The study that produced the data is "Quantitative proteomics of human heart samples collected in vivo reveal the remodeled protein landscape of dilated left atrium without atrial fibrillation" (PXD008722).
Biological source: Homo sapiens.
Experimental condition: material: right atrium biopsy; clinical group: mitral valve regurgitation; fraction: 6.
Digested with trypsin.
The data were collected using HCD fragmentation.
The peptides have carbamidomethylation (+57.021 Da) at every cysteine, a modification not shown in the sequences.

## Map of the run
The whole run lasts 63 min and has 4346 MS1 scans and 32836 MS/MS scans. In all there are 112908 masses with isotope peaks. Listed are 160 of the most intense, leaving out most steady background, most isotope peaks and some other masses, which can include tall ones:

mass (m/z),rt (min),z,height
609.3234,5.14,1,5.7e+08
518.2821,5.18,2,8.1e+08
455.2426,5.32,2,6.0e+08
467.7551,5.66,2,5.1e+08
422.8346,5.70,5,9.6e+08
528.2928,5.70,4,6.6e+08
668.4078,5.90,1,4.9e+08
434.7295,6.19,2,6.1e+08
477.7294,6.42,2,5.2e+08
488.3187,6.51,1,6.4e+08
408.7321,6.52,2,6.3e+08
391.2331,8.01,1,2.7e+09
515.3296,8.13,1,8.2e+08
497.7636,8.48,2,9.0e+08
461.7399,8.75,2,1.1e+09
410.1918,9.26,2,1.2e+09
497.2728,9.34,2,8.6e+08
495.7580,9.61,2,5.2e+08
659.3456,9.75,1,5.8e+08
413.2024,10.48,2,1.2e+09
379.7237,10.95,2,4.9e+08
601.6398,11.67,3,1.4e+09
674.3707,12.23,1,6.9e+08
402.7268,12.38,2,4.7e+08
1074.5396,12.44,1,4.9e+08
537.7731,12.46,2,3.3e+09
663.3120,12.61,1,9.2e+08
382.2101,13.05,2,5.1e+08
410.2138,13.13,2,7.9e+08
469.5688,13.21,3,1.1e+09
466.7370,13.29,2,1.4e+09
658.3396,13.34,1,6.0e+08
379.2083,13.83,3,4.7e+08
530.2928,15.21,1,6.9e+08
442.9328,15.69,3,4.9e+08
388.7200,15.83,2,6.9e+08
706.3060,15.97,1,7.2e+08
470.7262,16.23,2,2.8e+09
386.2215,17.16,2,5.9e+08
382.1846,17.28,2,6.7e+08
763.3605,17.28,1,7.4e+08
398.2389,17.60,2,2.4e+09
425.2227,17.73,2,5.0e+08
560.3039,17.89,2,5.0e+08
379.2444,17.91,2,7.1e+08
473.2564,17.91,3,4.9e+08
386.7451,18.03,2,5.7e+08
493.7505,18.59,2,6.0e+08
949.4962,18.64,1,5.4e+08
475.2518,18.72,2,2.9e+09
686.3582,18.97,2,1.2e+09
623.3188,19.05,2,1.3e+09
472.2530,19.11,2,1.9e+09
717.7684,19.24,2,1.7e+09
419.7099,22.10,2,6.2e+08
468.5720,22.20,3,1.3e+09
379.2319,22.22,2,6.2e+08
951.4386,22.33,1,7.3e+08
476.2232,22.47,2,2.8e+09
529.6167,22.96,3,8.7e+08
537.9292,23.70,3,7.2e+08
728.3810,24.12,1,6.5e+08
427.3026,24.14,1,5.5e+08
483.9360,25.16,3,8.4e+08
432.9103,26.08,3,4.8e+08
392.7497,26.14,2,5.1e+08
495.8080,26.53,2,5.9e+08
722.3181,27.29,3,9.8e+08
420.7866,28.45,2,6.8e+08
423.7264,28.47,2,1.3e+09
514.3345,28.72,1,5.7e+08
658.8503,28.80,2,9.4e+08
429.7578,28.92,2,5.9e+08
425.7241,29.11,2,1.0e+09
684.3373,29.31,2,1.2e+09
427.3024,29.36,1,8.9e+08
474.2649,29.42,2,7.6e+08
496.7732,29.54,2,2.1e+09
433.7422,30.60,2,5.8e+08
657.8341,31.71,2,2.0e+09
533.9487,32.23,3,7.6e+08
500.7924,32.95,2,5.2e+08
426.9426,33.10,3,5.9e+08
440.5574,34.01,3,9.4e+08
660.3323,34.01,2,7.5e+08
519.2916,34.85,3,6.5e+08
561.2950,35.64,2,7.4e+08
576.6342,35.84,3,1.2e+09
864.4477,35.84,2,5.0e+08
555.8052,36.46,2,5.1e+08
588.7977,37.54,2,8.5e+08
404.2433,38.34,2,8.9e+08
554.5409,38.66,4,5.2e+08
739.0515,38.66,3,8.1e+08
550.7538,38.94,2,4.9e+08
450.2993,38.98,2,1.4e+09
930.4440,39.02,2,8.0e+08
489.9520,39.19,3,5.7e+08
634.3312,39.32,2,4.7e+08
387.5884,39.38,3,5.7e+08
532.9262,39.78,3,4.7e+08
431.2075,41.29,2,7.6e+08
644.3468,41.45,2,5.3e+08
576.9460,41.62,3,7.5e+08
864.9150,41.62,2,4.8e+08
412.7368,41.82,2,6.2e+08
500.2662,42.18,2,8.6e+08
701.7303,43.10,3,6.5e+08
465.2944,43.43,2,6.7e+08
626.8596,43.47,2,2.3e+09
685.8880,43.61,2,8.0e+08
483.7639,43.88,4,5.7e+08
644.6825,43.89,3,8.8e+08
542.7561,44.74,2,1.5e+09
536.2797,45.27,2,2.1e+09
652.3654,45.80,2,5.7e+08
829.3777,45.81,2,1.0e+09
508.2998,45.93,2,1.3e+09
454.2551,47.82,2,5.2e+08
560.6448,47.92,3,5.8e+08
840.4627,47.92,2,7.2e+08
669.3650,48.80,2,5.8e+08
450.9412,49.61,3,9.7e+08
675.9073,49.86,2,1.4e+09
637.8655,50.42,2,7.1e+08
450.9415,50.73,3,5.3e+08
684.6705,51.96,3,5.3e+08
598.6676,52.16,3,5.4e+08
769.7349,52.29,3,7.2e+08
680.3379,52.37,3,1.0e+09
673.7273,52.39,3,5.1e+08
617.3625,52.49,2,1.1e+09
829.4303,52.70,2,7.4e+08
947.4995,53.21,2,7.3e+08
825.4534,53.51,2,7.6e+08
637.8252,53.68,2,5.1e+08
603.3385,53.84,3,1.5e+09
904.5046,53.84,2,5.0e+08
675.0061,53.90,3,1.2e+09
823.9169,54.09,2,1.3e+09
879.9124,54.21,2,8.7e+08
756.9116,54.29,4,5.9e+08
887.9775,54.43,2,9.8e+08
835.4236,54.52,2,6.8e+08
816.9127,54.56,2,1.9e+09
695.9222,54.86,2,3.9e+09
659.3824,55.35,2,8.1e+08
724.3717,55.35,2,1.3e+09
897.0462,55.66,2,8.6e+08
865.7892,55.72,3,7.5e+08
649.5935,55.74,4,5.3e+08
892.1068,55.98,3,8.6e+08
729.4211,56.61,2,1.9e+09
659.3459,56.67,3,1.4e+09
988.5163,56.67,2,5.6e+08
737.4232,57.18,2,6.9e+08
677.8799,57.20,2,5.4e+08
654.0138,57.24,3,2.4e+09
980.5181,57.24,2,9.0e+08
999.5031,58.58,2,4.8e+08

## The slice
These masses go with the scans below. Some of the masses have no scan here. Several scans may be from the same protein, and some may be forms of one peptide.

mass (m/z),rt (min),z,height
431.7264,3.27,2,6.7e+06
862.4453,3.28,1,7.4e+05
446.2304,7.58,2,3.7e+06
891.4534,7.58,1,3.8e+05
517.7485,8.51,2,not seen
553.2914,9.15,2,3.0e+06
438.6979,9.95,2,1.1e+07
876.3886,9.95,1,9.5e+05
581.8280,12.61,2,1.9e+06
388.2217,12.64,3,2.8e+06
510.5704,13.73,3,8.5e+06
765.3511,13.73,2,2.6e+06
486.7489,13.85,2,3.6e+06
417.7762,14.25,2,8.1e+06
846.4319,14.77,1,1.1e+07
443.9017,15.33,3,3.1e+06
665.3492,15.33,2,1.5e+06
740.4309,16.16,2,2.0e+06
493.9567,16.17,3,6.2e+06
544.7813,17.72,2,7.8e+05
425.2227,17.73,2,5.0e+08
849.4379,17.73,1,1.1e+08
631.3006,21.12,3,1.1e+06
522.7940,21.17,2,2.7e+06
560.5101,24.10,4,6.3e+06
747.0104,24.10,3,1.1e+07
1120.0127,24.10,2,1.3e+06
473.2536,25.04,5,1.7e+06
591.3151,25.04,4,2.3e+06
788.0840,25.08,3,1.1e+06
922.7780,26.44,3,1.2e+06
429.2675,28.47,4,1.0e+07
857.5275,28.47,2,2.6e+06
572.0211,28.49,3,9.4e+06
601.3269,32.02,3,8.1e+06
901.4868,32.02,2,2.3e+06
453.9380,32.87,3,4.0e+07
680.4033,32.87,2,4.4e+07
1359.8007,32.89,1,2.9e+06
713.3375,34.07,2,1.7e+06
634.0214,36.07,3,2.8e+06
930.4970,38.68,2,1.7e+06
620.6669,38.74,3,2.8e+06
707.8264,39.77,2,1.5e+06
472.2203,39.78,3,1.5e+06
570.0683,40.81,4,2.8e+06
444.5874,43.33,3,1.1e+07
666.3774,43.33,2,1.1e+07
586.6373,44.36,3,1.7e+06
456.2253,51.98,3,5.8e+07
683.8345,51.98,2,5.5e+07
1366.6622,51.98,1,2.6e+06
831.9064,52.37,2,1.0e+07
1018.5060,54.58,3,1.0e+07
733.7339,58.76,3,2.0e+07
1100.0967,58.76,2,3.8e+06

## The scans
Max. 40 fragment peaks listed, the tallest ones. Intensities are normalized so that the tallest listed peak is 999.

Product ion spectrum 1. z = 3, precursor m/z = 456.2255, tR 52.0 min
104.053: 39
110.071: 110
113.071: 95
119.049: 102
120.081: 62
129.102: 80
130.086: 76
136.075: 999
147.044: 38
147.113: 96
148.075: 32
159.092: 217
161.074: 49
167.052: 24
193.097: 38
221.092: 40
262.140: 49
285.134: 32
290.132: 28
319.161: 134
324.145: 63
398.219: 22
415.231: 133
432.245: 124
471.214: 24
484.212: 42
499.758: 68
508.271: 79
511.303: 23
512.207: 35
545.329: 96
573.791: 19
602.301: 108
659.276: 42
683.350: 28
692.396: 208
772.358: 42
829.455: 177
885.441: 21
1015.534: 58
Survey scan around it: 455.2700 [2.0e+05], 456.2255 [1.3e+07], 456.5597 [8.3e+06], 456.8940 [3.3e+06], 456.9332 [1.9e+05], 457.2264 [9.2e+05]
Suggested sequence: YGMWHFLLGDK
Conf.: confident, 99%
Matched peaks: 136.075 is immonium Y, 159.092 is immonium W, 692.396 is y6, 829.455 is y7, 319.161 is y3, 415.231 is y7^2, 432.245 is y4, 110.071 is immonium H, 602.301 is y10^2, 147.113 is y1, 545.329 is y5, 129.102 is y1-H2O, 508.271 is y8^2, 130.086 is y1-NH3, 499.758 is y8-NH3^2, 324.145 is WH internal, 120.081 is immonium F, 1015.534 is y8, 262.140 is y2, 221.092 is b2, 104.053 is immonium M, 193.097 is a2, 512.207 is GMWH internal, 285.134 is HF internal, 471.214 is WHF internal, 511.303 is HFLL internal, 398.219 is HFL internal, 573.791 is y9^2

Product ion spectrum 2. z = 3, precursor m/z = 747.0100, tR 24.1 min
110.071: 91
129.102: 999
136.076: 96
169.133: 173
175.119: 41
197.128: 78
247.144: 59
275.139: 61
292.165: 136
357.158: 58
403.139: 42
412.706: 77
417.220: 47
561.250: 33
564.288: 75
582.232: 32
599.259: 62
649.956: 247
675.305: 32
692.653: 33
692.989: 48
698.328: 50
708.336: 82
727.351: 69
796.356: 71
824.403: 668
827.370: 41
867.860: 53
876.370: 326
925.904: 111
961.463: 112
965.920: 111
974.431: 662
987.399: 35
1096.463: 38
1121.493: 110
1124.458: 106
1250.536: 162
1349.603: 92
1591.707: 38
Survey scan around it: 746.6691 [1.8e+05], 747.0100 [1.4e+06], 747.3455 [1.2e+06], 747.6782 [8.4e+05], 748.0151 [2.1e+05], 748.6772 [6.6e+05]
Suggested sequence: YKPVCNQVECHPYFNQR
Conf.: confident, 99%
Matched peaks: 824.403 is y6, 974.431 is y15^2, 876.370 is y13^2, 649.956 is y15^3, 169.133 is PV-CO internal, 1250.536 is y9, 292.165 is b2, 961.463 is y7, 965.920 is y15-NH3^2, 925.904 is y14^2, 1121.493 is y8, 136.076 is immonium Y, 1349.603 is y10, 110.071 is immonium H, 197.128 is PV internal, 412.706 is y6^2, 564.288 is y4, 796.356 is y12^2, 727.351 is y5, 599.259 is PVCNQ internal, 275.139 is b2-NH3, 357.158 is PVC internal, 867.860 is y13-NH3^2, 698.328 is PVCNQV internal, 692.989 is y16^3+i, 417.220 is y3, 403.139 is CNQ internal, 175.119 is y1, 1591.707 is y12, 692.653 is y16^3, 561.250 is y8^2, 675.305 is y10^2

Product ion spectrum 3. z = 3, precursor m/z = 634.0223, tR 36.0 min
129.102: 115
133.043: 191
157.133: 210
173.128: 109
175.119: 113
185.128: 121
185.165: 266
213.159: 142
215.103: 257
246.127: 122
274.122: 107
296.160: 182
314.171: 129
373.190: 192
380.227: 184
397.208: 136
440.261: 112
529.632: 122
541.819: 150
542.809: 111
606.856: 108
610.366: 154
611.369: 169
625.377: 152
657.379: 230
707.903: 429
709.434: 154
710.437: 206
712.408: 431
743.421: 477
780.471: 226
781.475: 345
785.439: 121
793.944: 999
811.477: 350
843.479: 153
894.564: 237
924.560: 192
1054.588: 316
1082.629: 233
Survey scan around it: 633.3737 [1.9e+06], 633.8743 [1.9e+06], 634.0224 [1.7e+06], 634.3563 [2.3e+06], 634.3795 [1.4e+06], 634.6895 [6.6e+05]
Suggested sequence: [+42.0106]-ATVTATTKVPEIRDVTR
Conf.: confident, 99%
Matched peaks: 793.944 is y14^2, 743.421 is y13^2, 707.903 is y12^2, 215.103 is b2, 657.379 is y11^2, 380.227 is y6^2, 296.160 is b3-H2O, 843.479 is y15^2, 397.208 is b4-H2O, 314.171 is b3, 529.632 is y14^3, 785.439 is y14-NH3^2, 175.119 is y1, 542.809 is y9^2, 606.856 is y10^2
Probably mixed in: ALGTLVSHVTLR, 2+, precursor 633.88. Ions: 185.128 is b2, 625.377 is y5, 712.408 is y6, 811.477 is y7, 924.560 is y8, 1082.629 is y10

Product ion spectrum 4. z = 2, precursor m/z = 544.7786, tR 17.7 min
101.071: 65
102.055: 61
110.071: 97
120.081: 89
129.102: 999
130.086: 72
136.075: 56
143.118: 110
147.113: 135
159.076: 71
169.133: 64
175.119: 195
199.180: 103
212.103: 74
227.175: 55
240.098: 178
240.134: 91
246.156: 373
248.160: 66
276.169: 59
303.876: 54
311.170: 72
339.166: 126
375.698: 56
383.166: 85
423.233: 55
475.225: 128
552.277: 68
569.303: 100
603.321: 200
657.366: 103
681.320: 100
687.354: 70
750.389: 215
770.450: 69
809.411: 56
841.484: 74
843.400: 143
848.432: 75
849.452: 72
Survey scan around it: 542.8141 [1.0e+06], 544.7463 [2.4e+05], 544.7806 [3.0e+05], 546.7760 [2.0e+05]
Suggested sequence: [-17.0265]-QQVFKNDAR
Conf.: confident, 99%
Matched peaks: 246.156 is y2, 750.389 is y6, 603.321 is y5, 175.119 is y1, 240.098 is b2, 843.400 is b7, 475.225 is y4, 339.166 is b3, 120.081 is immonium F, 212.103 is a2, 311.170 is a3, 849.452 is y7, 101.071 is immonium Q, 375.698 is y6^2

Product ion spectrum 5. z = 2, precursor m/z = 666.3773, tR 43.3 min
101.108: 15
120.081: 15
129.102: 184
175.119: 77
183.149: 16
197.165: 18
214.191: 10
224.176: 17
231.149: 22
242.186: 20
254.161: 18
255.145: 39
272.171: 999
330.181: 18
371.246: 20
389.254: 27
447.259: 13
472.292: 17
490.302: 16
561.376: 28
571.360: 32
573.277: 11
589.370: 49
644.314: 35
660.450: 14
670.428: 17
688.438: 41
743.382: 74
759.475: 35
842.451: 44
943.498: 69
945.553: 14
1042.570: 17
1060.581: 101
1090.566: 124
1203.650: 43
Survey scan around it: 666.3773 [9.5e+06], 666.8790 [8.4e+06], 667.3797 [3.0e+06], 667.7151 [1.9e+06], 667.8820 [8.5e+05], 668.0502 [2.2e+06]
Suggested sequence: KLFTVVAWDPR
Conf.: confident, 99%
Matched peaks: 272.171 is y2, 1090.566 is y9, 1060.581 is b9, 175.119 is y1, 743.382 is y6, 943.498 is y8, 589.370 is b5, 842.451 is y7, 1203.650 is y10, 688.438 is b6, 255.145 is y2-NH3, 644.314 is y5, 759.475 is b7, 571.360 is b5-H2O, 561.376 is a5, 389.254 is b3, 242.186 is b2, 371.246 is b3-H2O, 254.161 is y2-H2O, 472.292 is b4-H2O, 224.176 is b2-H2O, 1042.570 is b9-H2O, 670.428 is b6-H2O, 490.302 is b4, 101.108 is a1, 120.081 is immonium F, 945.553 is b8, 447.259 is FTVV internal, 573.277 is y4, 214.191 is a2

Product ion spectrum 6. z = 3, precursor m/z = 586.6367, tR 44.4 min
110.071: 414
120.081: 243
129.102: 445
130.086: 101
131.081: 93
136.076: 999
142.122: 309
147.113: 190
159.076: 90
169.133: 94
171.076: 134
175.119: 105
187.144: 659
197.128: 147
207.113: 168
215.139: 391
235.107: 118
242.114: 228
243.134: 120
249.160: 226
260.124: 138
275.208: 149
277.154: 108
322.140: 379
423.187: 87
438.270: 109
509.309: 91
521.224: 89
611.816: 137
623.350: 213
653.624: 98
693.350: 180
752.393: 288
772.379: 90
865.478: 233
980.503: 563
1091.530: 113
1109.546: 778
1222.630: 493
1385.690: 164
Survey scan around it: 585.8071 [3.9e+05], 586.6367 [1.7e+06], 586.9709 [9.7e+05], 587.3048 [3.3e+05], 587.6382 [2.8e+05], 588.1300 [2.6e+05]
Suggested sequence: ITSAYLQ[+0.9840]DIENAYKK
Conf.: confident, 99%
Matched peaks: 136.076 is immonium Y, 1109.546 is y9, 187.144 is a2, 980.503 is y8, 1222.630 is y10, 129.102 is y1-H2O, 215.139 is b2, 322.140 is SAY internal, 752.393 is y6, 865.478 is y7, 242.114 is TSA-H2O internal, 249.160 is YL-CO internal, 623.350 is y5, 147.113 is y1, 693.350 is y11^2, 207.113 is AY-CO internal, 1385.690 is y11, 275.208 is y2, 197.128 is b2-H2O, 260.124 is TSA internal, 611.816 is y10^2, 243.134 is LQ[+0.9840] internal, 235.107 is AY internal, 1091.530 is y9-H2O, 438.270 is y3, 277.154 is YL internal, 130.086 is y1-NH3, 131.081 is SA-CO internal, 509.309 is y4, 159.076 is SA internal, 772.379 is y13^2, 521.224 is YLQ[+0.9840]D internal, 423.187 is TSAY internal

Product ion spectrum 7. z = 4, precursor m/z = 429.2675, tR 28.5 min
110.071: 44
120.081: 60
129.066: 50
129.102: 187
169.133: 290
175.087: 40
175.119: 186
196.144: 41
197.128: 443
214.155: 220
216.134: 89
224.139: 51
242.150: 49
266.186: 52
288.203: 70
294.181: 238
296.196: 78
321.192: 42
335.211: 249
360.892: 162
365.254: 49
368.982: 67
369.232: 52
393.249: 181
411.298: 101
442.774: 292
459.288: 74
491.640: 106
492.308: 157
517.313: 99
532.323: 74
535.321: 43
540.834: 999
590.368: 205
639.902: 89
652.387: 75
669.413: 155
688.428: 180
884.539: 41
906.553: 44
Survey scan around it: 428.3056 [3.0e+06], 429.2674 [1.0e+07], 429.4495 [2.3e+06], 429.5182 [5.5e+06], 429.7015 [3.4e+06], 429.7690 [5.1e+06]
Suggested sequence: QLPPVVPVSKPGALRR
Conf.: confident, 99%
Matched peaks: 540.834 is y10^2, 197.128 is PV internal, 442.774 is y8^2, 169.133 is PV-CO internal, 335.211 is y6^2, 294.181 is PPV internal, 214.155 is a2, 590.368 is y11^2, 175.119 is y1, 393.249 is PPVV internal, 688.428 is y13^2, 360.892 is y10^3, 492.308 is y9^2, 669.413 is y6, 491.640 is y14^3, 517.313 is b5-H2O, 216.134 is SK internal, 639.902 is y12^2, 296.196 is PVV internal, 652.387 is y6-NH3, 532.323 is y10-NH3^2, 459.288 is y13^3, 368.982 is y14^4, 369.232 is y14^4+i, 224.139 is b2-H2O, 129.066 is GA internal, 242.150 is b2, 535.321 is b5, 321.192 is b3-H2O, 884.539 is y8

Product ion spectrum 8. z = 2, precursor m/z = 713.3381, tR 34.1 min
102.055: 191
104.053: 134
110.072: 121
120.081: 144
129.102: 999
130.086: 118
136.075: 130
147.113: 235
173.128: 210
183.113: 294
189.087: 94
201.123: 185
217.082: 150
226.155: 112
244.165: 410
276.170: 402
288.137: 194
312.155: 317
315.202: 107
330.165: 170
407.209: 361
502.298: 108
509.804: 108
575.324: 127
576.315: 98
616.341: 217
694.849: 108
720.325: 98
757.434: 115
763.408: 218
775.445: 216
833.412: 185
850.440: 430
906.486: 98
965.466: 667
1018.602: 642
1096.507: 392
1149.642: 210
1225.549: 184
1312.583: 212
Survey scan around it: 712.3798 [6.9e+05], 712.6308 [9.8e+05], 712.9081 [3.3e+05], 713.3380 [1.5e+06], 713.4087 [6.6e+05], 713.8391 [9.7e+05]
Suggested sequence: LSEMDSFNNQLK
Conf.: confident, 99%
Matched peaks: 129.102 is y1-H2O, 965.466 is y8, 850.440 is y7, 1096.507 is y9, 312.155 is b3-H2O, 183.113 is b2-H2O, 147.113 is y1, 763.408 is y6, 616.341 is y5, 1312.583 is y11, 173.128 is a2, 102.055 is immonium E, 833.412 is y7-NH3, 201.123 is b2, 1225.549 is y10, 330.165 is b3, 217.082 is SE internal, 120.081 is immonium F, 104.053 is immonium M, 130.086 is y1-NH3, 502.298 is y4, 189.087 is SE-CO internal

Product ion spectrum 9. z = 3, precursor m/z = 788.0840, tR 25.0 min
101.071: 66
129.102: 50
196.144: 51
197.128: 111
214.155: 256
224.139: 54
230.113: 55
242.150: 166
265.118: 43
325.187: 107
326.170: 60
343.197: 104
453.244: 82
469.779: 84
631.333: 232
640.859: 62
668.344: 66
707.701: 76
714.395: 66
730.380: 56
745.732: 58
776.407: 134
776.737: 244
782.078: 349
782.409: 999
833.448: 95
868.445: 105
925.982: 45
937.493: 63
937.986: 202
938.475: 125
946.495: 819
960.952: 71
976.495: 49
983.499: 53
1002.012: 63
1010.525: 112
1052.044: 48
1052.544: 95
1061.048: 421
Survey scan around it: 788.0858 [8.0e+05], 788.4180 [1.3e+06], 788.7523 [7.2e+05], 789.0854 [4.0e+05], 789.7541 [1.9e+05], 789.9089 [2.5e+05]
Suggested sequence: QLTQPETHFGREPAAAISRPR
Conf.: probable, 90%
Matched peaks: 782.409 is precursor-NH3^3, 946.495 is y17^2, 1061.048 is y19^2, 782.078 is precursor-H2O^3, 214.155 is a2, 937.986 is y17-NH3^2, 242.150 is b2, 1010.525 is y18^2, 325.187 is b3-H2O, 343.197 is b3, 833.448 is y15^2, 1052.544 is y19-NH3^2, 469.779 is y9^2, 453.244 is b4-H2O, 707.701 is y19^3, 714.395 is y13^2, 101.071 is a1, 1002.012 is y18-NH3^2, 937.493 is y17-H2O^2, 640.859 is y12^2, 326.170 is b3-NH3, 230.113 is TQ internal, 224.139 is b2-H2O, 1052.044 is y19-H2O^2

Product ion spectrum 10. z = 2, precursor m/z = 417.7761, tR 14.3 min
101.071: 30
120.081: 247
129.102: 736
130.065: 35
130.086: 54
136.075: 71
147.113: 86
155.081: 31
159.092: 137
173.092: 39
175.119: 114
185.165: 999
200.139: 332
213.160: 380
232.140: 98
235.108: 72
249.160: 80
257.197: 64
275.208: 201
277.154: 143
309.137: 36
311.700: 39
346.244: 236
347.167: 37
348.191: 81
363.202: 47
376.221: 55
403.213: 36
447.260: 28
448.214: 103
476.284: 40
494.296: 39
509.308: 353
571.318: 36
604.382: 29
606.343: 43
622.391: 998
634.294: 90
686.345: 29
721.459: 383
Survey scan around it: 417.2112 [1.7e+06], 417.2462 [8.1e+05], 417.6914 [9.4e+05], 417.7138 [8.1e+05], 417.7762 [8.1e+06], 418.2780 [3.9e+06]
Suggested sequence: IVLYAKK
Conf.: confident, 99%
Matched peaks: 185.165 is a2, 622.391 is y5, 129.102 is y1-H2O, 721.459 is y6, 213.160 is b2, 509.308 is y4, 200.139 is AK internal, 346.244 is y3, 275.208 is y2, 277.154 is LY internal, 147.113 is y1, 348.191 is LYA internal, 249.160 is LY-CO internal, 235.108 is YA internal, 136.075 is immonium Y, 257.197 is y2-H2O, 376.221 is VLY internal, 130.086 is y1-NH3, 363.202 is YAK internal, 476.284 is LYAK internal, 311.700 is y5^2, 447.260 is VLYA internal

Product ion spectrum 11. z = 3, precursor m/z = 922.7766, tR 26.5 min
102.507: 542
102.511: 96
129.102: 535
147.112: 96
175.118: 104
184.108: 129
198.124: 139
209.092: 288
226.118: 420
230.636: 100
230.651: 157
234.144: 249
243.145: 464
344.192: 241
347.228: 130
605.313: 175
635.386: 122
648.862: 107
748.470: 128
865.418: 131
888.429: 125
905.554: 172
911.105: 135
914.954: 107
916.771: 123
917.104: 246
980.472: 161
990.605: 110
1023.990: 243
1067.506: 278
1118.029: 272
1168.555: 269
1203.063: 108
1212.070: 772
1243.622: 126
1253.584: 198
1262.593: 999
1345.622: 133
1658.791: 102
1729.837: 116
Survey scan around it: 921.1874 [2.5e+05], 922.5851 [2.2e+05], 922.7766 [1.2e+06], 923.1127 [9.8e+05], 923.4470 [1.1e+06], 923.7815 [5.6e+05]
Suggested sequence: NKTSTTSSMVASAEQPRGNVDEELSK
Conf.: confident, 99%
Matched peaks: 1262.593 is y24^2, 1212.070 is y23^2, 129.102 is y1-H2O, 243.145 is b2, 226.118 is b2-NH3, 1067.506 is y20^2, 1118.029 is y21^2, 1168.555 is y22^2, 234.144 is y2, 917.104 is precursor-NH3^3, 1023.990 is b20^2, 344.192 is b3, 1253.584 is y24-H2O^2, 605.313 is y5, 980.472 is y18^2, 865.418 is y16^2, 347.228 is y3, 1243.622 is y11, 916.771 is precursor-H2O^3, 1729.837 is y16, 1203.063 is y23-H2O^2, 914.954 is y17^2, 1658.791 is y15, 147.112 is y1

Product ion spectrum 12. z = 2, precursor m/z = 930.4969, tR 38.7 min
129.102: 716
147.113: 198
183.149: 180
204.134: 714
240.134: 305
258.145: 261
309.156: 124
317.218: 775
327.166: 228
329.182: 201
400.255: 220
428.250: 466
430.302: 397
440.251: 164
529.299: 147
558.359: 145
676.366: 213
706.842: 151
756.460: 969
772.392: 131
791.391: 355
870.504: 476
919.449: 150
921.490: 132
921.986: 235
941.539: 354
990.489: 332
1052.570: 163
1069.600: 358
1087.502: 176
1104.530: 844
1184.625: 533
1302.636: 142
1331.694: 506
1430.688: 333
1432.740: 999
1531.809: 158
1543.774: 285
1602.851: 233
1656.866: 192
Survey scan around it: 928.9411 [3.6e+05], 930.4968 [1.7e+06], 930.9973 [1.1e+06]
Suggested sequence: KEAVTFDQANPTQILGK
Conf.: confident, 99%
Matched peaks: 1432.740 is y13, 756.460 is y7, 1104.530 is b10, 317.218 is y3, 129.102 is y1-H2O, 204.134 is y2, 1184.625 is y11, 1331.694 is y12, 870.504 is y8, 428.250 is b4, 430.302 is y4, 1069.600 is y10, 791.391 is b7, 941.539 is y9, 1430.688 is b13, 990.489 is b9, 240.134 is b2-H2O, 1543.774 is b14, 258.145 is b2, 921.986 is precursor-NH3^2, 1602.851 is y15, 327.166 is PTQ internal, 400.255 is a4, 676.366 is b6, 329.182 is b3, 147.113 is y1, 1656.866 is b15, 1087.502 is b10-NH3, 440.251 is PTQI internal, 1052.570 is y10-NH3, 1531.809 is y14, 706.842 is b13-H2O^2, 919.449 is b8, 529.299 is b5, 558.359 is y5, 1302.636 is b12, 921.490 is precursor-H2O^2, 772.392 is b14^2, 309.156 is PTQ-H2O internal

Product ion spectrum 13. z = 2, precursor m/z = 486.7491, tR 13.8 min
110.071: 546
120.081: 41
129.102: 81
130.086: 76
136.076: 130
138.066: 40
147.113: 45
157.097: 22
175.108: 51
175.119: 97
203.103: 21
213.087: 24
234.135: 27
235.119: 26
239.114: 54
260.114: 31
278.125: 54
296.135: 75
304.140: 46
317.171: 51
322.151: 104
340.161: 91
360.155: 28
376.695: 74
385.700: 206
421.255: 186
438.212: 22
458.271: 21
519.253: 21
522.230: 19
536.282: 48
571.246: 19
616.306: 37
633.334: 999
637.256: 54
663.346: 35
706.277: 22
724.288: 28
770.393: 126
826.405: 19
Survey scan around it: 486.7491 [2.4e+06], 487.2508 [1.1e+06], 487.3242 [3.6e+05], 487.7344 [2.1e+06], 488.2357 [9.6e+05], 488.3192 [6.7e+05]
Suggested sequence: not identified

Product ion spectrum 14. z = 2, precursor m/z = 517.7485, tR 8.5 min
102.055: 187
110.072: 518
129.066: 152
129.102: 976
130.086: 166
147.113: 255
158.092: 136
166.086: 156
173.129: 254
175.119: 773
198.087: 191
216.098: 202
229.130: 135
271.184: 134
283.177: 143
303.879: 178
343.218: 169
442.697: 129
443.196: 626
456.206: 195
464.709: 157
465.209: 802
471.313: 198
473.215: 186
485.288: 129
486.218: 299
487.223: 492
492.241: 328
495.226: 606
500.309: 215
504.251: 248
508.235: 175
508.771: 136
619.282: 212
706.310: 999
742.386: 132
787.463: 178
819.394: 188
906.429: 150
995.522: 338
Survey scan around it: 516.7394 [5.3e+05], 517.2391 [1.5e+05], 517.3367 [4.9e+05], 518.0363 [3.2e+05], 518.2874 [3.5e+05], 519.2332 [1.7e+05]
Suggested sequence: GASLSN[+0.9840]GQGSR
Conf.: confident, 98%
Matched peaks: 706.310 is y7, 175.119 is y1, 487.223 is y5-NH3, 504.251 is y5, 619.282 is y6, 216.098 is b3, 198.087 is b3-H2O, 819.394 is y8, 129.066 is b2, 906.429 is y9, 158.092 is y1-NH3

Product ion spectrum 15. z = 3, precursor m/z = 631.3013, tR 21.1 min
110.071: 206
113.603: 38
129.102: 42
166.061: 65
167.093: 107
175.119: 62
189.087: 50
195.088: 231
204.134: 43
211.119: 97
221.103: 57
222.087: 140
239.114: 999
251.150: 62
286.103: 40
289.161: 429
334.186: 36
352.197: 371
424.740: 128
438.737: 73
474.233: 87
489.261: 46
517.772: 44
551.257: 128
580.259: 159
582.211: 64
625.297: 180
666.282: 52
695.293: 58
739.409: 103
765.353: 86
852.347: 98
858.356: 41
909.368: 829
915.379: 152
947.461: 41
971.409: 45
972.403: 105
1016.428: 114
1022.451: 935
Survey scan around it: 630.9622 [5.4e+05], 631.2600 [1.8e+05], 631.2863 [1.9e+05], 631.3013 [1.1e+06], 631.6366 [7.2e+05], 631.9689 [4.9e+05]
Suggested sequence: VSRELPGHTGYLSCCR
Conf.: probable, 90%
Matched peaks: 110.071 is immonium H, 625.297 is precursor-H2O^3, 915.379 is y7, 1016.428 is y8, 739.409 is b7, 438.737 is b8^2, 582.211 is y4, 175.119 is y1, 695.293 is y5, 489.261 is b9^2, 517.772 is b10^2, 858.356 is y6

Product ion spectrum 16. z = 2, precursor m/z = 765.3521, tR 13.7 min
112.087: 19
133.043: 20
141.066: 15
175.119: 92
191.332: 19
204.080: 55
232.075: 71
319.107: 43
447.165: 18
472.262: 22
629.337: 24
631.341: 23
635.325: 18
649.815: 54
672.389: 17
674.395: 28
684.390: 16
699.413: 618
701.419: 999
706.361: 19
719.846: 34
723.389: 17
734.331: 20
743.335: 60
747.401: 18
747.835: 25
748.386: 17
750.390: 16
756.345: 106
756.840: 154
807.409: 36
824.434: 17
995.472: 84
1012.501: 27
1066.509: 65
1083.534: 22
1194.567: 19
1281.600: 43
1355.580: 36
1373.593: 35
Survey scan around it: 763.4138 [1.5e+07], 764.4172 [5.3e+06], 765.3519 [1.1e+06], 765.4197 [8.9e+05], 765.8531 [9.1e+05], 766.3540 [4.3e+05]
Suggested sequence: CASQAGMTAYGTRR
Conf.: confident, 99%
Matched peaks: 756.840 is precursor-NH3^2, 756.345 is precursor-H2O^2, 175.119 is y1, 995.472 is y9-NH3, 232.075 is b2, 1066.509 is y10-NH3, 204.080 is a2, 649.815 is y12^2, 319.107 is b3, 1281.600 is y12-NH3, 807.409 is y7-NH3, 1355.580 is b13, 1012.501 is y9, 1083.534 is y10, 472.262 is y4-NH3, 133.043 is a1, 706.361 is y6-NH3, 1194.567 is y11-NH3, 112.087 is immonium R-NH3, 447.165 is b4, 635.325 is y5-NH3, 723.389 is y6, 824.434 is y7

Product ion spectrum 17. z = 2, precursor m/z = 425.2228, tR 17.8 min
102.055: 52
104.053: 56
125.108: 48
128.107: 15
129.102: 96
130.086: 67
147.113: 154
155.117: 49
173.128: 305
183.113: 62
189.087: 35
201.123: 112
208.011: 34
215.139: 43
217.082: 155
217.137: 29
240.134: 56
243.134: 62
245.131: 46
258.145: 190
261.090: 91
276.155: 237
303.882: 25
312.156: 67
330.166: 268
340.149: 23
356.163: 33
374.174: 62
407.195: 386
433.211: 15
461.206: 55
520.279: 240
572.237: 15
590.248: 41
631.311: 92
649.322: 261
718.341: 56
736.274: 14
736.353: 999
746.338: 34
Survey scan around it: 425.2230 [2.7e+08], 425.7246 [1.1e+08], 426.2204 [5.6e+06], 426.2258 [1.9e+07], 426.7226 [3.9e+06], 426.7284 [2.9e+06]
Suggested sequence: LSEIMEK
Conf.: confident, 99%
Matched peaks: 736.353 is y6, 407.195 is y3, 173.128 is a2, 330.166 is b3, 649.322 is y5, 520.279 is y4, 276.155 is y2, 258.145 is y2-H2O, 217.082 is SE internal, 147.113 is y1, 201.123 is b2, 129.102 is y1-H2O, 631.311 is y5-H2O, 261.090 is ME internal, 130.086 is y1-NH3, 312.156 is b3-H2O, 243.134 is EI internal, 374.174 is EIM internal, 183.113 is b2-H2O, 718.341 is y6-H2O, 104.053 is immonium M, 461.206 is SEIM internal, 102.055 is immonium E, 245.131 is IM internal, 215.139 is EI-CO internal, 189.087 is SE-CO internal, 356.163 is EIM-H2O internal, 217.137 is IM-CO internal

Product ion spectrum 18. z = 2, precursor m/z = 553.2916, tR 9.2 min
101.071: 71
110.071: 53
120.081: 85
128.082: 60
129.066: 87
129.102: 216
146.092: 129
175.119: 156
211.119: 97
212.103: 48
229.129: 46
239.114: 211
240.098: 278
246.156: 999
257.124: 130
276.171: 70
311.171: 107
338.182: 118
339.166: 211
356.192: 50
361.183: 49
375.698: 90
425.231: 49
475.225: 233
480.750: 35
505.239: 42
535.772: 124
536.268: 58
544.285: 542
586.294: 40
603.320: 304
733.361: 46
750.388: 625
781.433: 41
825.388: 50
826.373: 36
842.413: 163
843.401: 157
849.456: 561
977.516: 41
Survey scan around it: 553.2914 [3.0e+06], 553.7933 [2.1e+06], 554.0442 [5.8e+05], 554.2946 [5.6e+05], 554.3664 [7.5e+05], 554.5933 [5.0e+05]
Against scan 4, the neutral mass is about 17.03 Da heavier. Shared peaks include scan 4's y1, y2, y4, y5, y6, y6^2 and y7. Shifted by that mass: scan 4's b2 to 257.124, b3 to 356.192.
Suggested sequence: QQVFKNDAR
Conf.: confident, 99%
Matched peaks: 246.156 is y2, 750.388 is y6, 849.456 is y7, 544.285 is precursor-H2O^2, 603.320 is y5, 240.098 is b2-NH3, 475.225 is y4, 239.114 is b2-H2O, 339.166 is b3-NH3, 842.413 is b7-H2O, 843.401 is b7-NH3, 175.119 is y1, 257.124 is b2, 338.182 is b3-H2O, 375.698 is y6^2, 120.081 is immonium F, 101.071 is a1, 276.171 is FK internal, 356.192 is b3, 361.183 is y3, 425.231 is y7^2, 733.361 is y6-NH3, 229.129 is a2, 505.239 is FKND internal, 977.516 is y8, 586.294 is y5-NH3, 480.750 is y8-NH3^2

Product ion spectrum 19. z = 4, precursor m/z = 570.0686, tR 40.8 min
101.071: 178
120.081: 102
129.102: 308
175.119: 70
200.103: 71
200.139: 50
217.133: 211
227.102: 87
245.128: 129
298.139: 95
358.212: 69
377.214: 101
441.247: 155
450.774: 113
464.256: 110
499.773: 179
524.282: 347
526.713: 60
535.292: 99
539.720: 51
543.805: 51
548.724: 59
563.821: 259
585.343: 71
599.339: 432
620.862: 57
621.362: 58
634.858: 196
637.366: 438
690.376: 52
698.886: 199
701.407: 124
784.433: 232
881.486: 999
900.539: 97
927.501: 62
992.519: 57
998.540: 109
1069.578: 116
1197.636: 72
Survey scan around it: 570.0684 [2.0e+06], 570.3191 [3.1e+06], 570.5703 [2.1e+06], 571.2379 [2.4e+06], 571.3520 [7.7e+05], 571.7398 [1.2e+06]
Suggested sequence: none found

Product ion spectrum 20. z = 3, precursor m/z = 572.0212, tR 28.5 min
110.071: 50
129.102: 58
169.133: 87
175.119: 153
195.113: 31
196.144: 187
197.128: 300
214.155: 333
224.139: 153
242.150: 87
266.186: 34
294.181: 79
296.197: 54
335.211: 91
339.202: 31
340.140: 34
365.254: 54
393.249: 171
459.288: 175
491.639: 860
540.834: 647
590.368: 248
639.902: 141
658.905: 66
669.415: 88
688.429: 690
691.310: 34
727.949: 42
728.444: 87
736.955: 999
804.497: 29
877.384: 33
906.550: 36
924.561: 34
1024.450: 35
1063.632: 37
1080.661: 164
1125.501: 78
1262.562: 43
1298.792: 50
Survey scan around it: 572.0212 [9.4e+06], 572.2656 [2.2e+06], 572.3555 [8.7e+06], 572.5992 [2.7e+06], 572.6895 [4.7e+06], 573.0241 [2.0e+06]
The same neutral mass as scan 7, in a different charge state and at about the same time. The peaks in common include scan 7's y6, y6^2, y10^2, y11^2, y12^2, y13^2, y13^3 and y14^3.
Suggested sequence: QLPPVVPVSKPGALRR
Conf.: probable, 90%
Matched peaks: 736.955 is y14^2, 491.639 is y14^3, 688.429 is y13^2, 540.834 is y10^2, 214.155 is a2, 197.128 is PV internal, 590.368 is y11^2, 459.288 is y13^3, 393.249 is PPVV internal, 1080.661 is y10, 175.119 is y1, 224.139 is b2-H2O, 639.902 is y12^2, 335.211 is y6^2, 669.415 is y6, 242.150 is b2, 169.133 is PV-CO internal, 728.444 is y14-NH3^2, 294.181 is PPV internal, 296.197 is PVV internal, 727.949 is y14-H2O^2, 1063.632 is y10-NH3, 339.202 is b3, 195.113 is PP internal

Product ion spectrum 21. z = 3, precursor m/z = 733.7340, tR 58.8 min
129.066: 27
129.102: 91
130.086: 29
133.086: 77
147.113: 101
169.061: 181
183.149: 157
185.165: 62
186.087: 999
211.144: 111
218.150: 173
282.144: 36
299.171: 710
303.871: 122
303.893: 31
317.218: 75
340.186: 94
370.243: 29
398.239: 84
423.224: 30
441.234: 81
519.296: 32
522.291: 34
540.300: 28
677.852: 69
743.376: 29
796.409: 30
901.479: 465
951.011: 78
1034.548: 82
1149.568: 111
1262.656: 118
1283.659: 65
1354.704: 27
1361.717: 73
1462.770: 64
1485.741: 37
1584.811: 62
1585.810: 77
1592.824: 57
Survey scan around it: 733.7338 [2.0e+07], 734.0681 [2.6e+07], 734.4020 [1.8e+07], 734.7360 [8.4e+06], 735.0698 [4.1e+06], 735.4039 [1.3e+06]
Suggested sequence: GQLVPLETVLDMLRDAMVAK
Conf.: confident, 99%
Matched peaks: 186.087 is b2, 299.171 is b3, 901.479 is y16^2, 169.061 is b2-NH3, 218.150 is y2, 183.149 is PL-CO internal, 1262.656 is y11, 1149.568 is y10, 211.144 is PL internal, 147.113 is y1, 340.186 is PLE internal, 129.102 is y1-H2O, 398.239 is b4, 1034.548 is y9, 441.234 is PLET internal, 951.011 is y17^2, 317.218 is y3, 1361.717 is y12, 1462.770 is y13, 282.144 is b3-NH3, 519.296 is y5, 796.409 is y14^2, 130.086 is y1-NH3, 370.243 is a4, 540.300 is PLETV internal

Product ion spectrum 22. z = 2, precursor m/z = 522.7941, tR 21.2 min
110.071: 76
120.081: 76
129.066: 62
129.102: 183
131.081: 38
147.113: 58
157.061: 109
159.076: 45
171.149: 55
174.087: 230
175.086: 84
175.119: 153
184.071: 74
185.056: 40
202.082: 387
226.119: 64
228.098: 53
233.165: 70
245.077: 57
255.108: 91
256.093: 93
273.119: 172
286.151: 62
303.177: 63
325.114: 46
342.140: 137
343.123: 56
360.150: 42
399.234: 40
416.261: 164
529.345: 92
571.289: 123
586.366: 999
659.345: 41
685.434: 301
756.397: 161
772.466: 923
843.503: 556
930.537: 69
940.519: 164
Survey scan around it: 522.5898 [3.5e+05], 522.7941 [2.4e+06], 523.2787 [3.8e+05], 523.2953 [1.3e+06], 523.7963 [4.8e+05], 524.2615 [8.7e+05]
Suggested sequence: NSASVGIIQR
Conf.: confident, 99%
Matched peaks: 586.366 is y5, 772.466 is y7, 843.503 is y8, 202.082 is b2, 685.434 is y6, 174.087 is a2, 273.119 is b3, 416.261 is y3, 175.119 is y1, 342.140 is b4-H2O, 256.093 is b3-NH3, 529.345 is y4, 255.108 is b3-H2O, 184.071 is b2-H2O, 930.537 is y9, 303.177 is y2, 286.151 is y2-NH3, 343.123 is b4-NH3, 159.076 is SA internal, 360.150 is b4, 399.234 is y3-NH3, 185.056 is b2-NH3, 131.081 is SA-CO internal

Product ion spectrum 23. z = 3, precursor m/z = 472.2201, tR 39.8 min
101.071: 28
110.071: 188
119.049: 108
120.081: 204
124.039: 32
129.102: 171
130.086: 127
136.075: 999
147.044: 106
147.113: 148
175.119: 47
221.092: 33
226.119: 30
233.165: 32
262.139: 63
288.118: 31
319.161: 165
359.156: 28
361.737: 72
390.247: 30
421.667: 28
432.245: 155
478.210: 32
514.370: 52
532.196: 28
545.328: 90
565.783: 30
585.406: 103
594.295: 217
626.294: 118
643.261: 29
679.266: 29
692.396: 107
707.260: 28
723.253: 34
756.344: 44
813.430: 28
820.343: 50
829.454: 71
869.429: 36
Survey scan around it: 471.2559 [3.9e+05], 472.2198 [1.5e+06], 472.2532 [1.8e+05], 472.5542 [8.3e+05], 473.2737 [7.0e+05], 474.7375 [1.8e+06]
Relative to scan 1, the neutral mass is about 47.98 Da heavier. Recurring here: scan 1's b2, y1, y2, y3, y4, y5, y6 and y7. Shifted by that mass, divided by the ion's charge: that scan's y10^2 to 626.294.
Suggested sequence: YGM[+15.9949]W[+31.9898]HFLLGDK
Conf.: probable, 90%
Matched peaks: 136.075 is immonium Y, 594.295 is y10-CH4SO^2, 120.081 is immonium F, 110.071 is immonium H, 129.102 is y1-H2O, 319.161 is y3, 432.245 is y4, 147.113 is y1, 130.086 is y1-NH3, 626.294 is y10^2, 692.396 is y6, 545.328 is y5, 829.454 is y7, 262.139 is y2, 723.253 is b5, 221.092 is b2

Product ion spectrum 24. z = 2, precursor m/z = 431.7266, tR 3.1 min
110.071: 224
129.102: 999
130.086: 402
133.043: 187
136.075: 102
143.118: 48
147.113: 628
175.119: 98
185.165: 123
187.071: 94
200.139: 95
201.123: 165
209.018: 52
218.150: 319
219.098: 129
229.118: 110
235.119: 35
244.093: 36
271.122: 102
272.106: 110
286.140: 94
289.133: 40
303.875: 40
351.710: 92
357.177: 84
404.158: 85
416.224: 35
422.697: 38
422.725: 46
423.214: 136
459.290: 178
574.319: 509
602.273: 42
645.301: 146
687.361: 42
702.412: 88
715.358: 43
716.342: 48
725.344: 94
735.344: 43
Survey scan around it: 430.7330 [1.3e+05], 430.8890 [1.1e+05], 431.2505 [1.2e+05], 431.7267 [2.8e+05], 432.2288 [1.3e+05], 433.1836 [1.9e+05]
Suggested sequence: CKDAGLAK
Conf.: confident, 99%
Matched peaks: 129.102 is y1-H2O, 147.113 is y1, 574.319 is y6, 130.086 is y1-NH3, 218.150 is y2, 133.043 is a1, 459.290 is y5, 201.123 is y2-NH3, 645.301 is b6, 423.214 is precursor-NH3^2, 272.106 is b2-NH3, 271.122 is b2-H2O, 200.139 is y2-H2O, 187.071 is DA internal, 351.710 is y7^2, 702.412 is y7, 404.158 is b3, 357.177 is DAGL internal, 716.342 is b7, 422.725 is precursor-H2O^2, 289.133 is b2, 244.093 is DAG internal

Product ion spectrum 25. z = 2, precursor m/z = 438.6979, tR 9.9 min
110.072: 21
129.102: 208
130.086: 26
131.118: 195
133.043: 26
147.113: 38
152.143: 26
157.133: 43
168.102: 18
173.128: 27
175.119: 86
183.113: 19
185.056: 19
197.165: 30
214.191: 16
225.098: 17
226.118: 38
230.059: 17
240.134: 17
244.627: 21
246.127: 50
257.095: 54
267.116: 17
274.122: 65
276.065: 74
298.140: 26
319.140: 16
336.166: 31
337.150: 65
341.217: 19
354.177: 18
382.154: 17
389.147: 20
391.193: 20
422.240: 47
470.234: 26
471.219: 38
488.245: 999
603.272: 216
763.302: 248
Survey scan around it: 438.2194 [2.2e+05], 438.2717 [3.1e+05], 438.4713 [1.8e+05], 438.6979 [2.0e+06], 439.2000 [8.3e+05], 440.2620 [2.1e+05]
Suggested sequence: LCDPSER
Conf.: confident, 99%
Matched peaks: 488.245 is y4, 763.302 is y6, 603.272 is y5, 175.119 is y1, 276.065 is CD internal, 274.122 is b2, 246.127 is a2, 471.219 is y4-NH3, 470.234 is y4-H2O, 133.043 is immonium C(cam), 244.627 is y4^2, 391.193 is y3, 389.147 is b3, 382.154 is y6^2

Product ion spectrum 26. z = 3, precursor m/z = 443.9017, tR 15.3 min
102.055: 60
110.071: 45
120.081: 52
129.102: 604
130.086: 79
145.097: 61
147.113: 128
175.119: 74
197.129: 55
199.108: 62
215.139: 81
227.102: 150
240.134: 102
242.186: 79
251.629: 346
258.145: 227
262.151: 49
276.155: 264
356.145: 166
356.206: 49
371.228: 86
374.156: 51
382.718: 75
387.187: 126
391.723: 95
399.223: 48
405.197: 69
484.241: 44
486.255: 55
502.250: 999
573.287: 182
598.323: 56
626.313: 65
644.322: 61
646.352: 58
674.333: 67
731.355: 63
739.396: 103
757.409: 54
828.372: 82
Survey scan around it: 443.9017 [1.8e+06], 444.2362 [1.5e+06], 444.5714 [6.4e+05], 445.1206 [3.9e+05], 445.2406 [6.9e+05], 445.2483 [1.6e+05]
Suggested sequence: LKELN[+0.9840]GTAPEEK
Conf.: probable, 95%
Matched peaks: 502.250 is y4, 129.102 is y1-H2O, 251.629 is y4^2, 276.155 is y2, 258.145 is y2-H2O, 573.287 is y5, 356.145 is PEE internal, 227.102 is PE internal, 147.113 is y1, 387.187 is y3-H2O, 739.396 is b7-H2O, 371.228 is b3, 828.372 is y8-H2O, 130.086 is y1-NH3, 242.186 is b2, 405.197 is y3, 674.333 is y6, 731.355 is y7, 199.108 is PE-CO internal, 102.055 is immonium E, 486.255 is KELN[+0.9840] internal, 757.409 is b7, 484.241 is y4-H2O

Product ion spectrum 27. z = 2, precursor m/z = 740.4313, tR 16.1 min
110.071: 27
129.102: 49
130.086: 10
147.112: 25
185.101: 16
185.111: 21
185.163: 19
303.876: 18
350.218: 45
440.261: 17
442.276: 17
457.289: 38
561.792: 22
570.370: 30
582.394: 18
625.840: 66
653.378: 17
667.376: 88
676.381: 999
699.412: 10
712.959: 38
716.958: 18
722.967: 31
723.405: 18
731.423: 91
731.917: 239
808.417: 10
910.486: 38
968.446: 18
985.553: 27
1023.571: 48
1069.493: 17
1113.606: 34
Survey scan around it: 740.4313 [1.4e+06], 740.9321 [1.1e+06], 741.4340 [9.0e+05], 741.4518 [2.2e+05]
Suggested sequence: VLHQFRELPGRK
Conf.: probable, 90%
Matched peaks: 731.917 is precursor-NH3^2, 731.423 is precursor-H2O^2, 667.376 is b11^2, 625.840 is y10-NH3^2, 129.102 is y1-H2O, 1023.571 is b8, 350.218 is b3, 457.289 is y4, 910.486 is b7, 1113.606 is y9-NH3, 570.370 is y5, 985.553 is y8-NH3, 110.071 is immonium H, 147.112 is y1, 185.163 is a2, 440.261 is y4-NH3, 130.086 is y1-NH3, 699.412 is y6

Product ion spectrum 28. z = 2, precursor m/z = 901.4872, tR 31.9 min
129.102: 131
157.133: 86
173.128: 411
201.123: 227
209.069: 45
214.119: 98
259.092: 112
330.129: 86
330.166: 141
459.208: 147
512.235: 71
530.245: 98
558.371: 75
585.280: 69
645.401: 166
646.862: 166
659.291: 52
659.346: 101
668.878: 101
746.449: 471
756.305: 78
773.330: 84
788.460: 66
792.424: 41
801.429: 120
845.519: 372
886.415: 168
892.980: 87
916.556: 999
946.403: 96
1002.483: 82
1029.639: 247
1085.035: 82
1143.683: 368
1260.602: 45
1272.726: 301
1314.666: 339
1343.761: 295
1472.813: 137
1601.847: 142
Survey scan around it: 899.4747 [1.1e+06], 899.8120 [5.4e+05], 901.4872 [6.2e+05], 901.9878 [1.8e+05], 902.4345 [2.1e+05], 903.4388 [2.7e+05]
Suggested sequence: TVEEAENIAVTSGVVRK
Conf.: confident, 99%
Matched peaks: 916.556 is y9, 746.449 is y7, 173.128 is a2, 845.519 is y8, 1143.683 is y11, 1272.726 is y12, 1343.761 is y13, 1029.639 is y10, 201.123 is b2, 886.415 is b8, 645.401 is y6, 459.208 is b4, 1601.847 is y15, 330.166 is b3, 1472.813 is y14, 129.102 is y1-H2O, 801.429 is y15^2, 259.092 is EE internal, 530.245 is b5, 892.980 is precursor-NH3^2, 330.129 is EEA internal, 773.330 is b7, 756.305 is b7-NH3, 558.371 is y5, 512.235 is b5-H2O, 659.291 is b6, 792.424 is y15-H2O^2

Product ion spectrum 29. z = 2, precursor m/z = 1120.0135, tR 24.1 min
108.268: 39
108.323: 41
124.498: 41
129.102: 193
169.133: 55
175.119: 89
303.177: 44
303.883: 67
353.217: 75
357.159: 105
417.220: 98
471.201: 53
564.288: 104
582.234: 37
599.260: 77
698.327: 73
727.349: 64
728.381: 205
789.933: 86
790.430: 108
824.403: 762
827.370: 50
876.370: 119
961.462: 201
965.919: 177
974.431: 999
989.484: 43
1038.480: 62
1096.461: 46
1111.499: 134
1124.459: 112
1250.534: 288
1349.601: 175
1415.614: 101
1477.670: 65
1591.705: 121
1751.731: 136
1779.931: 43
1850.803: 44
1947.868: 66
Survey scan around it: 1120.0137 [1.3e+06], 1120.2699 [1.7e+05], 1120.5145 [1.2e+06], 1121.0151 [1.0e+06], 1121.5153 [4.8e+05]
Same neutral mass as scan 2, at another charge and at about the same time. Recurring here: that scan's y5, y6, y7, y9, y10, y12, y13^2 and y15^2.
Suggested sequence: YKPVCNQVECHPYFNQR
Conf.: confident, 99%
Matched peaks: 974.431 is y15^2, 824.403 is y6, 1250.534 is y9, 961.462 is y7, 965.919 is y15-NH3^2, 1349.601 is y10, 1751.731 is y13, 1111.499 is precursor-NH3^2, 1591.705 is y12, 876.370 is y13^2, 357.159 is PVC internal, 564.288 is y4, 1415.614 is b11, 417.220 is y3, 175.119 is y1, 599.260 is PVCNQ internal, 698.327 is PVCNQV internal, 1947.868 is y15, 1477.670 is y11, 727.349 is y5, 1038.480 is y16^2, 471.201 is PVCN internal, 1850.803 is y14, 303.177 is y2, 989.484 is b8

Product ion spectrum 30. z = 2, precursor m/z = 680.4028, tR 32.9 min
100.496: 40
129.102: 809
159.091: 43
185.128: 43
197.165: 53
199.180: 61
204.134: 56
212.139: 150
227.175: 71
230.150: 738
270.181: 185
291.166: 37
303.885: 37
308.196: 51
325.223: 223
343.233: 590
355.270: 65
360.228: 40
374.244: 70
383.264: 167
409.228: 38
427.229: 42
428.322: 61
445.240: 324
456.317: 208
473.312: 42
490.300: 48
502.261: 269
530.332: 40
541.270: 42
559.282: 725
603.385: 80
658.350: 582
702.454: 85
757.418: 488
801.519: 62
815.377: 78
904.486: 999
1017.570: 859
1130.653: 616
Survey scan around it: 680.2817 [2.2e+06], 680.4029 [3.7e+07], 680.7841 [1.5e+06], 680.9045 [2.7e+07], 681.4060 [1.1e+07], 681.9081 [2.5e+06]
Suggested sequence: TKIIFVVGGPGSGK
Conf.: confident, 99%
Matched peaks: 904.486 is y10, 1017.570 is y11, 129.102 is y1-H2O, 230.150 is b2, 559.282 is y7, 1130.653 is y12, 343.233 is b3, 658.350 is y8, 757.418 is y9, 445.240 is y5, 502.261 is y6, 325.223 is b3-H2O, 456.317 is b4, 212.139 is b2-H2O, 702.454 is b6, 603.385 is b5, 227.175 is II internal, 374.244 is IIF internal, 355.270 is KII internal, 801.519 is b7, 428.322 is a4, 199.180 is II-CO internal, 204.134 is y2, 541.270 is y7-H2O, 473.312 is IIFV internal, 427.229 is y5-H2O, 360.228 is IFV internal, 291.166 is y3

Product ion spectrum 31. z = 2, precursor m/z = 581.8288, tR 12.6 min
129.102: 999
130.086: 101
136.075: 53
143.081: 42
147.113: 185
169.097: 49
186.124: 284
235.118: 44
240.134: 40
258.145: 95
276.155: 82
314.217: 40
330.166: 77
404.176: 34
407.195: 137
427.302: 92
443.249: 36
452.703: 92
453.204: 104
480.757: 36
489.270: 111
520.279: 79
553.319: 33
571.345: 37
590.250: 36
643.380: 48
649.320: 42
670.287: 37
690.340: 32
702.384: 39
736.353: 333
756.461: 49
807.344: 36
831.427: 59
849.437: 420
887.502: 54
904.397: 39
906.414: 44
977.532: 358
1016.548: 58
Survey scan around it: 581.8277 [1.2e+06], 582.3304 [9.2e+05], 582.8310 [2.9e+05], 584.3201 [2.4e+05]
Relative to scan 17, this peptide measures about 313.21 Da heavier. Recurring here: that scan's y1, y2, y3, y4, y5 and y6. Shifted by that mass: that scan's b3 to 643.380 (b6 here).
Suggested sequence: GKKLSEIMEK
Conf.: confident, 99%
Matched peaks: 129.102 is y1-H2O, 849.437 is y7, 977.532 is y8, 736.353 is y6, 186.124 is b2, 147.113 is y1, 407.195 is y3, 489.270 is y8^2, 130.086 is y1-NH3, 258.145 is y2-H2O, 427.302 is b4, 276.155 is y2, 520.279 is y4, 330.166 is LSE internal, 831.427 is y7-H2O, 1016.548 is b9, 887.502 is b8, 756.461 is b7, 169.097 is b2-NH3, 643.380 is b6, 649.320 is y5, 314.217 is b3, 443.249 is LSEI internal, 480.757 is y8-NH3^2, 553.319 is y9^2

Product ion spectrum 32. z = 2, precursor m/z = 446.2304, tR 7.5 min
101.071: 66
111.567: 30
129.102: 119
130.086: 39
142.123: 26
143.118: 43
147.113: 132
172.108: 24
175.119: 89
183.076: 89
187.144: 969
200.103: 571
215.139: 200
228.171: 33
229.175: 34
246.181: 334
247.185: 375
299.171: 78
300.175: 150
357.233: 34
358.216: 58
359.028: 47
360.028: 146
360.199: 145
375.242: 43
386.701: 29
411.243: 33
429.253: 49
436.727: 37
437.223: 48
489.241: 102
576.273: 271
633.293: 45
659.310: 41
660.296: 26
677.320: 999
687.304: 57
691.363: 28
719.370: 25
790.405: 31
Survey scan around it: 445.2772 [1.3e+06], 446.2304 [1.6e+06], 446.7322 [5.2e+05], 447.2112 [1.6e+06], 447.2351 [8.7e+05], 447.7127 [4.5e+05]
Suggested sequence: TLTSEGQR
Conf.: confident, 99%
Matched peaks: 677.320 is y6, 187.144 is a2, 576.273 is y5, 215.139 is b2, 360.199 is y3, 489.241 is y4, 175.119 is y1, 101.071 is immonium Q, 437.223 is precursor-H2O^2, 659.310 is y6-H2O, 790.405 is y7, 386.701 is y7-H2O^2, 660.296 is y6-NH3

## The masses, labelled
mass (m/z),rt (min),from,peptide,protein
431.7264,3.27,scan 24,CKDAGLAK,AKR1C1 (or a close relative)
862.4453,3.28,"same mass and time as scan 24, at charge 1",CKDAGLAK,AKR1C1 (or a close relative)
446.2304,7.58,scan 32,TLTSEGQR,EOGT
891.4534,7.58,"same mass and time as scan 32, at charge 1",TLTSEGQR,EOGT
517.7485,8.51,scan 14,GASLSN[+0.9840]GQGSR,NCK2
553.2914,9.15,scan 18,QQVFKNDAR,LYRM7
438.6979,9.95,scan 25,LCDPSER,MTARC2
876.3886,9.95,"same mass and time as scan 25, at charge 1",LCDPSER,MTARC2
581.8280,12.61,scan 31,GKKLSEIMEK,AK1
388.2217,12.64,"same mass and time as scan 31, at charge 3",GKKLSEIMEK,AK1
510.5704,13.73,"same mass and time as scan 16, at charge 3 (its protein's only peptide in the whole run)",CASQAGMTAYGTRR,CNN3 (rests on one peptide)
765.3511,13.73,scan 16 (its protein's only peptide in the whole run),CASQAGMTAYGTRR,CNN3 (rests on one peptide)
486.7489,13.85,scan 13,unknown,-
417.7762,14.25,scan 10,IVLYAKK,CLTC (or a close relative)
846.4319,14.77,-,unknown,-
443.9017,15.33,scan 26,LKELN[+0.9840]GTAPEEK,PLAA
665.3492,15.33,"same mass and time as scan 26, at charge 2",LKELN[+0.9840]GTAPEEK,PLAA
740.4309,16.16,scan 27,VLHQFRELPGRK,NDUFA10
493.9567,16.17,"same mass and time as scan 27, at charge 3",VLHQFRELPGRK,NDUFA10
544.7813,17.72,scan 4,[-17.0265]-QQVFKNDAR,LYRM7
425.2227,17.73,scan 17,LSEIMEK,AK1
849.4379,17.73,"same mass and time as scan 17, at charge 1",LSEIMEK,AK1
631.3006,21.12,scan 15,VSRELPGHTGYLSCCR,GNB2 (or a close relative)
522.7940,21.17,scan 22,NSASVGIIQR,GPAT3
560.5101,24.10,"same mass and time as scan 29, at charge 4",YKPVCNQVECHPYFNQR,AKR1C1 (or a close relative)
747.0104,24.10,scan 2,YKPVCNQVECHPYFNQR,AKR1C1 (or a close relative)
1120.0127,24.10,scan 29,YKPVCNQVECHPYFNQR,AKR1C1 (or a close relative)
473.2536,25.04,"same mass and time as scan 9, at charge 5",QLTQPETHFGREPAAAISRPR,DBNL
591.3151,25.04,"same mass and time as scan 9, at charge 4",QLTQPETHFGREPAAAISRPR,DBNL
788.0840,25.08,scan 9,QLTQPETHFGREPAAAISRPR,DBNL
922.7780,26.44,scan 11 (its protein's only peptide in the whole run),NKTSTTSSMVASAEQPRGNVDEELSK,PPP1R2 (rests on one peptide)
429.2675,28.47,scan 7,QLPPVVPVSKPGALRR,TCAP
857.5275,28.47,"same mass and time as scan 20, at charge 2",QLPPVVPVSKPGALRR,TCAP
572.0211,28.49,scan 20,QLPPVVPVSKPGALRR,TCAP
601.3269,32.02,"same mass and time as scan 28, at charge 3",TVEEAENIAVTSGVVRK,SNCG
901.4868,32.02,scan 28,TVEEAENIAVTSGVVRK,SNCG
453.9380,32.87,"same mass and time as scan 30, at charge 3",TKIIFVVGGPGSGK,AK1
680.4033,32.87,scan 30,TKIIFVVGGPGSGK,AK1
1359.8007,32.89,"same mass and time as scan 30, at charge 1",TKIIFVVGGPGSGK,AK1
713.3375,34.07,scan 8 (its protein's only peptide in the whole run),LSEMDSFNNQLK,ITSN2 (rests on one peptide)
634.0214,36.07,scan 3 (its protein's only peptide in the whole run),[+42.0106]-ATVTATTKVPEIRDVTR,RUVBL2 (rests on one peptide)
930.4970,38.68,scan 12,KEAVTFDQANPTQILGK,PLAA
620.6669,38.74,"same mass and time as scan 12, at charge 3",KEAVTFDQANPTQILGK,PLAA
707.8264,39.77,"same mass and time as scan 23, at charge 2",YGM[+15.9949]W[+31.9898]HFLLGDK,NDUFA10
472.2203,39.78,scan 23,YGM[+15.9949]W[+31.9898]HFLLGDK,NDUFA10
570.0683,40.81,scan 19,unknown,-
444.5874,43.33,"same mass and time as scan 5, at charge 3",KLFTVVAWDPR,BPHL
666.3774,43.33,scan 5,KLFTVVAWDPR,BPHL
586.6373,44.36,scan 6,ITSAYLQ[+0.9840]DIENAYKK,NDUFA10
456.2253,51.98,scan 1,YGMWHFLLGDK,NDUFA10
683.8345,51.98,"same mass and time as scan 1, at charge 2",YGMWHFLLGDK,NDUFA10
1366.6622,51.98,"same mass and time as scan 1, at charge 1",YGMWHFLLGDK,NDUFA10
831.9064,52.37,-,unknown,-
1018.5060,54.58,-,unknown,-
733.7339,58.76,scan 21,GQLVPLETVLDMLRDAMVAK,AK1
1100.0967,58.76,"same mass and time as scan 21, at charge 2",GQLVPLETVLDMLRDAMVAK,AK1

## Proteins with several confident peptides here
- Scans 1, 6, 23 and 27: 3 peptides of NADH dehydrogenase [ubiquinone] 1 alpha subcomplex subunit 10, mitochondrial (NDUFA10, O95299). These scans cover residues 38-48, 229-243 and 327-338 of its 355 residues.
- Scans 2, 24 and 29: 2 peptides of Aldo-keto reductase family 1 member C1 (AKR1C1, Q04828). These scans cover residues 154-161 and 184-200 of its 323 residues. Each could also come from a close relative.
- Scans 12 and 26: 2 peptides of Phospholipase A-2-activating protein (PLAA, Q9Y263). These scans cover residues 538-566 of its 795 residues.
- Scans 17, 21, 30 and 31: 4 peptides of Adenylate kinase isoenzyme 1 (AK1, P00568). These scans cover residues 8-21 and 54-83 of its 194 residues.